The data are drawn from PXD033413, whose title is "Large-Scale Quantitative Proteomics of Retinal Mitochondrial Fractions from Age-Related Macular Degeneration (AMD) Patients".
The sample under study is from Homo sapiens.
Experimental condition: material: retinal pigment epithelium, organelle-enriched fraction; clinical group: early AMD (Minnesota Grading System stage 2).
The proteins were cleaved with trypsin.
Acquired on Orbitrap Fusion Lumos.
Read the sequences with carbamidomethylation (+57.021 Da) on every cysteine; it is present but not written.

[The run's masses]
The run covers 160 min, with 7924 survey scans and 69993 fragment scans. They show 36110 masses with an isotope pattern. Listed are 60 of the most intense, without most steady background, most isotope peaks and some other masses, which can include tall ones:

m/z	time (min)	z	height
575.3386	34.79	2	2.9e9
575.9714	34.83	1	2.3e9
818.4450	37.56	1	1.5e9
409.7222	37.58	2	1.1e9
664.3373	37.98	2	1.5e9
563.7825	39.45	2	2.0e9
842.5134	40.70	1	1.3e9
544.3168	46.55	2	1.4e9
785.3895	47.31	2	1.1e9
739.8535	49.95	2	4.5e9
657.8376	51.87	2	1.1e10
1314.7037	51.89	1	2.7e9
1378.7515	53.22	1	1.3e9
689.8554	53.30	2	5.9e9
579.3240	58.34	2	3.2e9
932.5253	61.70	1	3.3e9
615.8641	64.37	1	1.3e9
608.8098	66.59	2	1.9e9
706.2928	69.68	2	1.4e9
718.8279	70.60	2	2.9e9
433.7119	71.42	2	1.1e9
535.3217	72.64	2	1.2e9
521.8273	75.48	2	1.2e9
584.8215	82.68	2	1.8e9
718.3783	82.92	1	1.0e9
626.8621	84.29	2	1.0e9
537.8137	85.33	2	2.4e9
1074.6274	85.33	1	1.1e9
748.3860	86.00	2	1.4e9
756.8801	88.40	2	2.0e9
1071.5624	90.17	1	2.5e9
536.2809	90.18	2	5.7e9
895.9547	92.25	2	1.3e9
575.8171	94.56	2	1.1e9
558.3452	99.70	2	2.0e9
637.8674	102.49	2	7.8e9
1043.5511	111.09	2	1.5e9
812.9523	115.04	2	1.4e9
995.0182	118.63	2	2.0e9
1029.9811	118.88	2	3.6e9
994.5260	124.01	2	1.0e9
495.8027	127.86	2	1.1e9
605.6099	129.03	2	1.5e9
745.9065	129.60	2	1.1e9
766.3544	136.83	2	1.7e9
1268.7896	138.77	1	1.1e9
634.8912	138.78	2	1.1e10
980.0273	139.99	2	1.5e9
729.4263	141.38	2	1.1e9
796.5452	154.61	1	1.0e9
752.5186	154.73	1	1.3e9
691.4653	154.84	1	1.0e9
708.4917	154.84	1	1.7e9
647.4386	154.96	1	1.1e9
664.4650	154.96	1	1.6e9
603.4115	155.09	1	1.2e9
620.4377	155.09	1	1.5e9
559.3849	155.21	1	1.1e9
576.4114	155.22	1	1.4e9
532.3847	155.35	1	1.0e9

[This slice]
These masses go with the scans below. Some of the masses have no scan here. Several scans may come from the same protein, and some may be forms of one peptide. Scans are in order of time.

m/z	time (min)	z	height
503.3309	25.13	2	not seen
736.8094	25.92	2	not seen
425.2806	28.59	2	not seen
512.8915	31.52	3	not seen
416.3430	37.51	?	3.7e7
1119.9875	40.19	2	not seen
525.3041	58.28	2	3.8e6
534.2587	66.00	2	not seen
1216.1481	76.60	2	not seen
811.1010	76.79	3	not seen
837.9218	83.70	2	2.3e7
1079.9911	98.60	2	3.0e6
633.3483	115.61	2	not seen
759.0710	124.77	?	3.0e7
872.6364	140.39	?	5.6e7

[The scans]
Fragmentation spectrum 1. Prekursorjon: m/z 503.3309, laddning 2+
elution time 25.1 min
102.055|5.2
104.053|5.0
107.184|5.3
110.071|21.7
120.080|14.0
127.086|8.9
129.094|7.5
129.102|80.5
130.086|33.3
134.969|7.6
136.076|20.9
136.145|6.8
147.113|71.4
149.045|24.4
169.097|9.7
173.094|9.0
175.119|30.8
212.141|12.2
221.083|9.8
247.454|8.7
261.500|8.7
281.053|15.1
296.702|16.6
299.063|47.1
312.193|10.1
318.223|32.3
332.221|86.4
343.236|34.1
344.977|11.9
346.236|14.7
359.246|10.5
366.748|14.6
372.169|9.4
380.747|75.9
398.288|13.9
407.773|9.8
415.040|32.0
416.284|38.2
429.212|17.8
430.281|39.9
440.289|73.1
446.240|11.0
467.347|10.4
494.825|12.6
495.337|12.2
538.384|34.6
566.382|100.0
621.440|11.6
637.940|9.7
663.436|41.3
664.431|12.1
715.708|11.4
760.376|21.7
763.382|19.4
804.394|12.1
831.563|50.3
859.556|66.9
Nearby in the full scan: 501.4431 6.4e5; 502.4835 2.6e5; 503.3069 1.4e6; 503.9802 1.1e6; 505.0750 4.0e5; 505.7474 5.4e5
Annotated peaks: 147.11 (y_1 +K), 343.24 (y_3 +PV), 440.29 (y_4 +P), 398.29 (b_3 +RKL), 566.38 (b_5 +PA), 663.44 (b_6 +P), 332.22 (b_6(2+)), 380.75 (b_7(2+) +P), 859.56 (b_8 +V), 430.28 (b_8(2+)), 129.10 (y_1-18), 130.09 (y_1-17), 538.38 (a_5), 831.56 (a_8), 494.83 (prec-17(2+)), 169.10 (internal PA)
First choice: RKLPAPPVK (0.99)
Source protein: Rab effector MyRIP (MYRIP, Q8NFW9)

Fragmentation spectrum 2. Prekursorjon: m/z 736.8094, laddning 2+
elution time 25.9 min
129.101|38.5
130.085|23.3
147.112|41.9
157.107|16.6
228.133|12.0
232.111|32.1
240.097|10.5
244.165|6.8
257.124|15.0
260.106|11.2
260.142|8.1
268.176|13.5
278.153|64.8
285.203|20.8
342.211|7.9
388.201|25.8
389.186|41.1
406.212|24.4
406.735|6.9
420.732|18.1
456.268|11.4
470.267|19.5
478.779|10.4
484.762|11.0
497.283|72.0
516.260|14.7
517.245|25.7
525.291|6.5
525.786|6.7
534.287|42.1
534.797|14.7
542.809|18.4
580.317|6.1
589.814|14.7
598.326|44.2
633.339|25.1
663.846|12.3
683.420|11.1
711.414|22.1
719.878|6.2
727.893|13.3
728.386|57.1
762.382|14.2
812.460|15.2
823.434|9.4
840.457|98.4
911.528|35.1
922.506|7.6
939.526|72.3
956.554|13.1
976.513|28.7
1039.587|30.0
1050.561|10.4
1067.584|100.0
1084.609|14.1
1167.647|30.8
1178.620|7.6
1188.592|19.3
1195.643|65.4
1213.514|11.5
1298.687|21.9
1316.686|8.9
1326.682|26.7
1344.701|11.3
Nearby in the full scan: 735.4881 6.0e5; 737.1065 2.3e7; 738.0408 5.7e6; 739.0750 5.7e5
Annotated peaks: 147.11 (y_1 +K), 244.17 (y_2 +P), 1213.51 (y_12), 260.11 (b_2 +CV), 129.10 (y_1-18), 130.09 (y_1-17), 232.11 (a_2)
First choice: CVGGTAGCDSYTPK (0.60); alternatively anything else (0.40)
Source protein: Store-operated calcium entry-associated regulatory factor (SARAF, Q96BY9), if the peptide is right
Looks chimeric with: RKPDTIEVQQMK/2 at m/z 736.90, with 278.15 (y_2), 285.20 (b_2), 406.21 (y_3), 497.28 (b_4), 633.34 (y_5), 711.41 (b_6), 762.38 (y_6), 840.46 (b_7), 939.53 (b_8), 976.51 (y_8), 1067.58 (b_9), 1188.59 (y_10), 1195.64 (b_10), 1316.69 (y_11), 1326.68 (b_11)

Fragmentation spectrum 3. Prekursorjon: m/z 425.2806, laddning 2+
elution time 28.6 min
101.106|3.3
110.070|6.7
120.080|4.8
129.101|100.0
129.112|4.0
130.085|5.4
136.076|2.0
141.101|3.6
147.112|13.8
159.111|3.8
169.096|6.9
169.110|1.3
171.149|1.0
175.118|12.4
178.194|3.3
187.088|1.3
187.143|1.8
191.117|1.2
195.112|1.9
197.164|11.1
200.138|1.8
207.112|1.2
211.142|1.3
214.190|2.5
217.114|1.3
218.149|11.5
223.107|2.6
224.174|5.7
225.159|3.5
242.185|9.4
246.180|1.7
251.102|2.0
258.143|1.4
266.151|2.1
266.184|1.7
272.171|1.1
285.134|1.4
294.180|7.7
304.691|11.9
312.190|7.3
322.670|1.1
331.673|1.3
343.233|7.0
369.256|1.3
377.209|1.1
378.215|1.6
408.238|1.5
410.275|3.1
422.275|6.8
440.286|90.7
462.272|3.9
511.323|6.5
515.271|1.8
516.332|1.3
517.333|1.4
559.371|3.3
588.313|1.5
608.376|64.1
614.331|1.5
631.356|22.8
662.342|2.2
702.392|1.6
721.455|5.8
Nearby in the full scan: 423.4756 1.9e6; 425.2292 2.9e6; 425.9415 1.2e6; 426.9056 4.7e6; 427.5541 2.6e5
Against scan 1, the neutral mass is about 156.10 Da lighter. The peaks in common include scan 1's y_1, y_3 and y_4. Moved by the same mass: that scan's b_3 to 242.19 (b_2 here), b_5 to 410.28 (b_4 here).
Annotated peaks: 147.11 (y_1 +K), 246.18 (y_2 +V), 343.23 (y_3 +P), 440.29 (y_4 +P), 511.32 (y_5 +A), 608.38 (y_6 +P), 304.69 (y_6(2+)), 721.46 (y_7 +L), 242.19 (b_2 +KL), 410.28 (b_4 +PA), 129.10 (y_1-18), 130.09 (y_1-17), 422.28 (y_4-18), 224.17 (b_2-18), 225.16 (b_2-17), 294.18 (b_6-17(2+)), 101.11 (a_1), 214.19 (a_2), 141.10 (internal PA-28), 169.10 (internal PA), 195.11 (internal PP), 211.14 (internal LP), 266.15 (internal PAP), 462.27 (internal PAPPV)
First choice: KLPAPPVK (0.99)
Source protein: Rab effector MyRIP (MYRIP, Q8NFW9)

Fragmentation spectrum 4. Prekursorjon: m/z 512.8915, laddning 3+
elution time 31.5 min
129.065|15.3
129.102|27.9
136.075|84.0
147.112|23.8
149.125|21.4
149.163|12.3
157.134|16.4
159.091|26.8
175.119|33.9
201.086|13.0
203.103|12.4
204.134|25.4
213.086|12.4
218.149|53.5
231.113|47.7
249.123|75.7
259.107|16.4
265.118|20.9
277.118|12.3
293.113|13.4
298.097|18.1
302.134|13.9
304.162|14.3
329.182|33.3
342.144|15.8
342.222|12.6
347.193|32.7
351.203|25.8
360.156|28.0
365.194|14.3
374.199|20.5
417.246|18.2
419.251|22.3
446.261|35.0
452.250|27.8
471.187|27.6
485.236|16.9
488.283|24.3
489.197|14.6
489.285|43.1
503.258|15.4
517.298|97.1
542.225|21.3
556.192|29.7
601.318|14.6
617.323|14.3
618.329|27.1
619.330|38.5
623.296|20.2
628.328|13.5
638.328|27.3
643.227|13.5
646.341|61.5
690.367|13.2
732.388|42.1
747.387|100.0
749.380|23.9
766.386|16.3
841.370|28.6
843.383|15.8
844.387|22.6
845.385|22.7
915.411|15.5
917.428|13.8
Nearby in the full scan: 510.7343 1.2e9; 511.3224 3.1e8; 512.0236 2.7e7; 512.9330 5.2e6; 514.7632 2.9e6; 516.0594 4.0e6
Annotated peaks: 147.11 (y_1 +K), 204.13 (y_2 +G), 351.20 (y_3 +F), 452.25 (y_4 +T), 638.33 (y_5 +W), 766.39 (y_6 +Q), 298.10 (b_2 +CH), 556.19 (b_6), 643.23 (b_7 +S), 129.10 (y_1-18), 159.09 (immonium W)
First choice: CHGSGGSQQWTFGK (0.90)
Source protein: Polypeptide N-acetylgalactosaminyltransferase 11 (GALNT11, Q8NCW6)
Looks chimeric with: EFTEAVEAK/2 at m/z 512.25, with 218.15 (y_2), 277.12 (b_2), 347.19 (y_3), 446.26 (y_4), 517.30 (y_5), 646.34 (y_6), 747.39 (y_7)

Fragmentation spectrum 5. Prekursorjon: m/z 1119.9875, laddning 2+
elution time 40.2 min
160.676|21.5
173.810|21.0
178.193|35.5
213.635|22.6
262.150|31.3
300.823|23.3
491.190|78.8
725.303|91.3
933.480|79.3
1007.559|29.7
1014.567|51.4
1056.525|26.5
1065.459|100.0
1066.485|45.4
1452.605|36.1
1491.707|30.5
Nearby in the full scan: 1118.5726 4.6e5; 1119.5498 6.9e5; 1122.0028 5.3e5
Annotated peaks: 491.19 (y_4), 725.30 (y_6 +PH), 1065.46 (y_9 +PGW), 1452.61 (y_12 +EEE)
First choice: SKSEQQVEEEPGWPHPQSC (0.60); alternatively anything else (0.40)
Source protein: Rab effector MyRIP (MYRIP, Q8NFW9), if the peptide is right

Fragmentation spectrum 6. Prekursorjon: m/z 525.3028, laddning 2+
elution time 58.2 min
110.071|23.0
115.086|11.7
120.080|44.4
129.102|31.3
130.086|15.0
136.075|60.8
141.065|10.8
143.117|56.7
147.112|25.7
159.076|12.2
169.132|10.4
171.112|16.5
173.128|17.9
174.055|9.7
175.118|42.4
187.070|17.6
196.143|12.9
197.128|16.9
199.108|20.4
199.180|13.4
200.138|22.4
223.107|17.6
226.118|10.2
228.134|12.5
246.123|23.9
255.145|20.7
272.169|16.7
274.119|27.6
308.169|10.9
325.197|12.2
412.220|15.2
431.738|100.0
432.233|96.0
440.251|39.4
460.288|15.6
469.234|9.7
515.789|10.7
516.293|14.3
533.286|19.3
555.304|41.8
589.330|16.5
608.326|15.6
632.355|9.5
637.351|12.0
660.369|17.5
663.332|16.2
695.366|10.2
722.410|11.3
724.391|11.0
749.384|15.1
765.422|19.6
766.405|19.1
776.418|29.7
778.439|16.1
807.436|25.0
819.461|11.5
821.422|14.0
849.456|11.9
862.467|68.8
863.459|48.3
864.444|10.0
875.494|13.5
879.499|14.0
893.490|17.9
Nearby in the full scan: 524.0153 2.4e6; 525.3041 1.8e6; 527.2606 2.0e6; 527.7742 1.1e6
Annotated peaks: 175.12 (y_1 +R), 272.17 (y_2 +P), 555.30 (y_4 +PW), 879.50 (y_7 +PAR), 440.25 (y_7(2+)), 171.11 (b_2 +GL), 778.44 (b_7), 875.49 (b_8 +P), 255.15 (y_2-17), 765.42 (y_6-17), 862.47 (y_7-17), 431.74 (y_7-17(2+)), 143.12 (a_2), 516.29 (prec-18(2+)), 325.20 (internal PAR)
First choice: GLPARPWPR (0.95)
Source protein: Mitochondrial amidoxime reducing component 2 (MTARC2, Q969Z3)

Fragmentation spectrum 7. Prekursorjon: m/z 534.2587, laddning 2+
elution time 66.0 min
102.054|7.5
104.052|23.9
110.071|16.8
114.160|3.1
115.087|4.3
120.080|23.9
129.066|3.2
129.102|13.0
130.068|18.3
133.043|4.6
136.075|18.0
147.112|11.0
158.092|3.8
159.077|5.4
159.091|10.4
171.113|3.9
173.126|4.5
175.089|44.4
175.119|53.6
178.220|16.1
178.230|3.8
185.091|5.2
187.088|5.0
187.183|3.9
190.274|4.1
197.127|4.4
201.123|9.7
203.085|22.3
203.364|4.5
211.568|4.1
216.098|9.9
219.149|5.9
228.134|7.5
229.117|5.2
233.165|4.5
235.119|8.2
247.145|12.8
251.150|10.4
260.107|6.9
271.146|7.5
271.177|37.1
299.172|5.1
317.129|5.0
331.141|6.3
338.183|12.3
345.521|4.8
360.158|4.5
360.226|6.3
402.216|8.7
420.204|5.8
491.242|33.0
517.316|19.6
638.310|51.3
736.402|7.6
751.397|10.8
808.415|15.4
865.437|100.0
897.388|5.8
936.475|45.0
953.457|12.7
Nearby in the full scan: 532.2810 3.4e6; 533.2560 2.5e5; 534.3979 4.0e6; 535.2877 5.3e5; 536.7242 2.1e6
Annotated peaks: 175.12 (y_1 +R), 420.20 (y_3 +MN), 491.24 (y_4 +A), 638.31 (y_5 +F), 751.40 (y_6 +L), 808.42 (y_7 +G), 865.44 (y_8 +G), 936.48 (y_9 +A), 203.09 (b_2 +MA), 260.11 (b_3 +G), 317.13 (b_4 +G), 158.09 (y_1-17), 175.09 (a_2), 129.07 (internal AG), 171.11 (internal GL), 228.13 (internal GGL), 299.17 (internal AGGL), 104.05 (immonium M), 120.08 (immonium F)
First choice: MAGGLFAMNR (0.99)
Source protein: Polypeptide N-acetylgalactosaminyltransferase 11 (GALNT11, Q8NCW6)

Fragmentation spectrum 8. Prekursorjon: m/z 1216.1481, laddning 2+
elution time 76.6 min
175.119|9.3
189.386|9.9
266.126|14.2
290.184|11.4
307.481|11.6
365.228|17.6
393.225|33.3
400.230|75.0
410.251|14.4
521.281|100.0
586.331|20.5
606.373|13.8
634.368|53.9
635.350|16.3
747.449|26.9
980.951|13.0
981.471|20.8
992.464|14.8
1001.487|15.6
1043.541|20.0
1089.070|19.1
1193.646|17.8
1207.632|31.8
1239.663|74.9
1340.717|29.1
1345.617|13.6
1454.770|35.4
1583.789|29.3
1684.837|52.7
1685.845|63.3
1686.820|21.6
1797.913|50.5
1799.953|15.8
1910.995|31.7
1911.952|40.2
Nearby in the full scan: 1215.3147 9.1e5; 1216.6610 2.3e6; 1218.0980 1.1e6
Annotated peaks: 175.12 (y_1 +R), 400.23 (y_3 +PQ), 586.33 (y_5 +SV), 1043.54 (y_9), 1239.66 (y_11 +PV), 1340.72 (y_12 +T), 1454.77 (y_13 +N), 1583.79 (y_14 +E), 1684.84 (y_15 +T), 1797.91 (y_16 +L), 1911.00 (y_17 +I), 393.23 (b_4), 521.28 (b_5 +Q), 634.37 (b_6 +I), 747.45 (b_7 +L), 365.23 (a_4), 606.37 (a_6), 1207.63 (prec-17(2+)), 266.13 (internal HQ), 1685.85 (y_15 isotope)
First choice: AAIHQILTENTPVSEQLSVPQR (0.99)
Source protein: Tudor and KH domain-containing protein (TDRKH, Q9Y2W6)

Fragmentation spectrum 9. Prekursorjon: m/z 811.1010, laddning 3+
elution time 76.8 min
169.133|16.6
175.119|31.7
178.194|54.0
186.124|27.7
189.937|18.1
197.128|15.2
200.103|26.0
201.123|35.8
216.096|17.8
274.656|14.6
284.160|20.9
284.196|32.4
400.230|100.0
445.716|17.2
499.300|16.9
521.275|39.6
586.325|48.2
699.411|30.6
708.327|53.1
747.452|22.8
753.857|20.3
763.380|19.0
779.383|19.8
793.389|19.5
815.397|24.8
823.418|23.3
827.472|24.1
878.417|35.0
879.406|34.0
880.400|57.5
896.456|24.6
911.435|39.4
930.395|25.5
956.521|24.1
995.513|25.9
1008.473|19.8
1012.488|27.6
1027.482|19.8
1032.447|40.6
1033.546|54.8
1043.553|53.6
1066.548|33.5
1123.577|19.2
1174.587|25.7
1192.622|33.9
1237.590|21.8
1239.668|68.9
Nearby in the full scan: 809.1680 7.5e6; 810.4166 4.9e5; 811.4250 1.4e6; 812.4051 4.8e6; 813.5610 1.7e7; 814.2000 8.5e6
Same neutral mass as scan 8, in a different charge state and at about the same time. The peaks in common include scan 8's b_5, b_7, y_1, y_3, y_5, y_9 and y_11.
Annotated peaks: 175.12 (y_1 +R), 400.23 (y_3 +PQ), 499.30 (y_4 +V), 586.33 (y_5 +S), 699.41 (y_6 +L), 827.47 (y_7 +Q), 956.52 (y_8 +E), 1043.55 (y_9 +S), 1239.67 (y_11 +PV), 521.28 (b_5), 747.45 (b_7 +IL), 1192.62 (b_11), 284.16 (internal PVS)
First choice: AAIHQILTENTPVSEQLSVPQR (0.99)
Source protein: Tudor and KH domain-containing protein (TDRKH, Q9Y2W6)

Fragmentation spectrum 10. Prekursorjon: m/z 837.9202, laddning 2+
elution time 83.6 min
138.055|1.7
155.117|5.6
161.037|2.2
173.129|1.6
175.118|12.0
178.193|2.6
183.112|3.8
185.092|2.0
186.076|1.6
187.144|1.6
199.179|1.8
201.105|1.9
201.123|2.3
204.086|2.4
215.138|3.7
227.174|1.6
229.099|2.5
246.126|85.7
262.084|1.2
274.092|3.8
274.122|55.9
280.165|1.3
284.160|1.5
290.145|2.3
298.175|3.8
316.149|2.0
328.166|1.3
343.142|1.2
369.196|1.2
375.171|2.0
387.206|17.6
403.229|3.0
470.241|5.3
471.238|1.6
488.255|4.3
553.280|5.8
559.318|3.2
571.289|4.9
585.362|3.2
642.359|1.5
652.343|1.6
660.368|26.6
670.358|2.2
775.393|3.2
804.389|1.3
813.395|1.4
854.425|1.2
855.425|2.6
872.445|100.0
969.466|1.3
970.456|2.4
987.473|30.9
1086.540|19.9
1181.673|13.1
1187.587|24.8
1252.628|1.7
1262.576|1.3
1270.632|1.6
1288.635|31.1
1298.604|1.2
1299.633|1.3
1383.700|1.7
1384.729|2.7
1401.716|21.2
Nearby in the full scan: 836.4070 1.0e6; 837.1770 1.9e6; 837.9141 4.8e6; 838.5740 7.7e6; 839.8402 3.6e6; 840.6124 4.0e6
Annotated peaks: 175.12 (y_1 +R), 290.15 (y_2 +D), 403.23 (y_3 +I), 559.32 (y_5 +GV), 660.37 (y_6 +T), 775.39 (y_7 +D), 872.45 (y_8 +P), 987.47 (y_9 +D), 1086.54 (y_10 +V), 1187.59 (y_11 +T), 1288.64 (y_12 +T), 1401.72 (y_13 +L), 274.12 (b_2 +CI), 387.21 (b_3 +L), 488.26 (b_4 +T), 642.36 (y_6-18), 855.43 (y_8-17), 969.47 (y_9-18), 1270.63 (y_12-18), 1383.70 (y_13-18), 369.20 (b_3-18), 470.24 (b_4-18), 571.29 (b_5-18), 670.36 (b_6-18), 246.13 (a_2), 173.13 (internal TV-28), 183.11 (internal TV-18), 187.14 (internal LT-28), 199.18 (internal IL-28), 201.12 (internal TV), 215.14 (internal LT), 227.17 (internal IL), 316.15 (internal TVD)
First choice: CILTTVDPDTGVIDR (0.99)
Source protein: Mitochondrial amidoxime reducing component 2 (MTARC2, Q969Z3)

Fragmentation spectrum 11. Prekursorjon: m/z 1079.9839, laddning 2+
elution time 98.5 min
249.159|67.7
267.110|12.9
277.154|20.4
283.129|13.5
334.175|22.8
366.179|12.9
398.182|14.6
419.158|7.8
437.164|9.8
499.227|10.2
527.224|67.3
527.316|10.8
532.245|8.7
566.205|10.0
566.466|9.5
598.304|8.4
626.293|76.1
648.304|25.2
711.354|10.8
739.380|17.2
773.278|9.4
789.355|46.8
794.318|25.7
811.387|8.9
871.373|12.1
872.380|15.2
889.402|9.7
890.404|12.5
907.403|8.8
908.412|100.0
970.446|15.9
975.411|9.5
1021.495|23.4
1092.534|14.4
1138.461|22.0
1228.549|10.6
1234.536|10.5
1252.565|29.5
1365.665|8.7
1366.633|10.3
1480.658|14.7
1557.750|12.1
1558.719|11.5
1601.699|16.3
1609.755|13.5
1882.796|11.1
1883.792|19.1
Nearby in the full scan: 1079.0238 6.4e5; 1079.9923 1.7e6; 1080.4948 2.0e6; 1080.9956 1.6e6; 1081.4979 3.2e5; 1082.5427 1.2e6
Annotated peaks: 283.13 (y_2 +YT), 648.30 (y_5 +HEV), 908.41 (y_7 +PY), 1021.50 (y_8 +L), 1092.53 (y_9 +A), 1252.57 (y_10 +C), 1882.80 (y_16), 277.15 (b_2 +IY), 334.18 (b_3 +G), 794.32 (b_7), 907.40 (b_8 +L), 1138.46 (b_10 +CA), 890.40 (y_7-18), 249.16 (a_2), 267.11 (internal HE), 366.18 (internal HEV), 398.18 (internal PYH), 437.16 (internal YGSE), 527.22 (internal PYHE), 626.29 (internal PYHEV), 789.36 (internal PYHEVY), 1883.79 (y_16 isotope)
First choice: IYGSEEDLCALPYHEVYT (0.99)
Source protein: C-type mannose receptor 2 (MRC2, Q9UBG0)

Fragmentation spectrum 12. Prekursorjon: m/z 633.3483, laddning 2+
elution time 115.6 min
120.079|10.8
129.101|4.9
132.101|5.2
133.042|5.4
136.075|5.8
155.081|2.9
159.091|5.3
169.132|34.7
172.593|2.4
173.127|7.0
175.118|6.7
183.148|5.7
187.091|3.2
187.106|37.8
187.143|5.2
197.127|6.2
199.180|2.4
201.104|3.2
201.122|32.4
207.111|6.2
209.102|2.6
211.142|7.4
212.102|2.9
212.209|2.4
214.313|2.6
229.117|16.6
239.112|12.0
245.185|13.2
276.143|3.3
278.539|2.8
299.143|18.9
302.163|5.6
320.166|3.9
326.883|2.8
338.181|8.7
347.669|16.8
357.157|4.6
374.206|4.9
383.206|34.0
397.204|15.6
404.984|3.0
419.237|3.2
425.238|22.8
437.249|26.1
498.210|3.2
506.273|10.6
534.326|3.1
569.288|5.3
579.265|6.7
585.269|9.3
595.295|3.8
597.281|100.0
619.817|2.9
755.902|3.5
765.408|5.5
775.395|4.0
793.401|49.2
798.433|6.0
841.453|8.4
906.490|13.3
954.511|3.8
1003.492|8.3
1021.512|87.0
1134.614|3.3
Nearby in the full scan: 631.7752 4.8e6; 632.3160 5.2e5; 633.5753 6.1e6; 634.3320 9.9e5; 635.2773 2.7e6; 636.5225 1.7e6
Annotated peaks: 132.10 (y_1 +I), 245.19 (y_2 +I), 239.11 (b_2 +HT), 338.18 (b_3 +V), 437.25 (b_4 +V), 597.28 (b_5 +C), 299.14 (b_5(2+)), 347.67 (b_6(2+) +P), 793.40 (b_7 +V), 397.20 (b_7(2+)), 906.49 (b_8 +I), 1021.51 (b_9 +D), 419.24 (b_4-18), 579.27 (b_5-18), 775.40 (b_7-18), 1003.49 (b_9-18), 569.29 (a_5), 765.41 (a_7), 169.13 (internal PV-28), 173.13 (internal TV-28), 197.13 (internal PV), 201.12 (internal TV), 229.12 (internal ID), 357.16 (internal VCP), 425.24 (internal PVID), 133.04 (immonium C(cam))
First choice: HTVVCPVIDII (0.99)
Source protein: Polypeptide N-acetylgalactosaminyltransferase 11 (GALNT11, Q8NCW6)

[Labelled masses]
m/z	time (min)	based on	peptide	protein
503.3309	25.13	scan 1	RKLPAPPVK	MYRIP
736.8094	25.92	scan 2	CVGGTAGCDSYTPK (uncertain)	SARAF, if the peptide is right
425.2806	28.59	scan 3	KLPAPPVK	MYRIP
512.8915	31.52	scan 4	CHGSGGSQQWTFGK	GALNT11
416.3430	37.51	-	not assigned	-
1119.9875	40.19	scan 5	SKSEQQVEEEPGWPHPQSC (uncertain)	MYRIP, if the peptide is right
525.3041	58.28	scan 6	GLPARPWPR	MTARC2
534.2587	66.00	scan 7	MAGGLFAMNR	GALNT11
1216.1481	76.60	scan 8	AAIHQILTENTPVSEQLSVPQR	TDRKH
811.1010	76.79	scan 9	AAIHQILTENTPVSEQLSVPQR	TDRKH
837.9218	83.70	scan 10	CILTTVDPDTGVIDR	MTARC2
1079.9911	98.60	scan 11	IYGSEEDLCALPYHEVYT	MRC2
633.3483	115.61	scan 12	HTVVCPVIDII	GALNT11
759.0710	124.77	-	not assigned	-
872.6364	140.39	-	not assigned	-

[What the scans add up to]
- Scans 1 and 3: 2 peptides of Rab effector MyRIP (MYRIP, Q8NFW9). These scans cover residues 801-809 of its 859 residues. Scan 5 may belong here too.
- Scans 4, 7 and 12: 3 peptides of Polypeptide N-acetylgalactosaminyltransferase 11 (GALNT11, Q8NCW6). These scans cover residues 267-277, 325-334 and 553-566 of its 608 residues.
- Scans 6 and 10: 2 peptides of Mitochondrial amidoxime reducing component 2 (MTARC2, Q969Z3). These scans cover residues 13-21 and 272-286 of its 335 residues.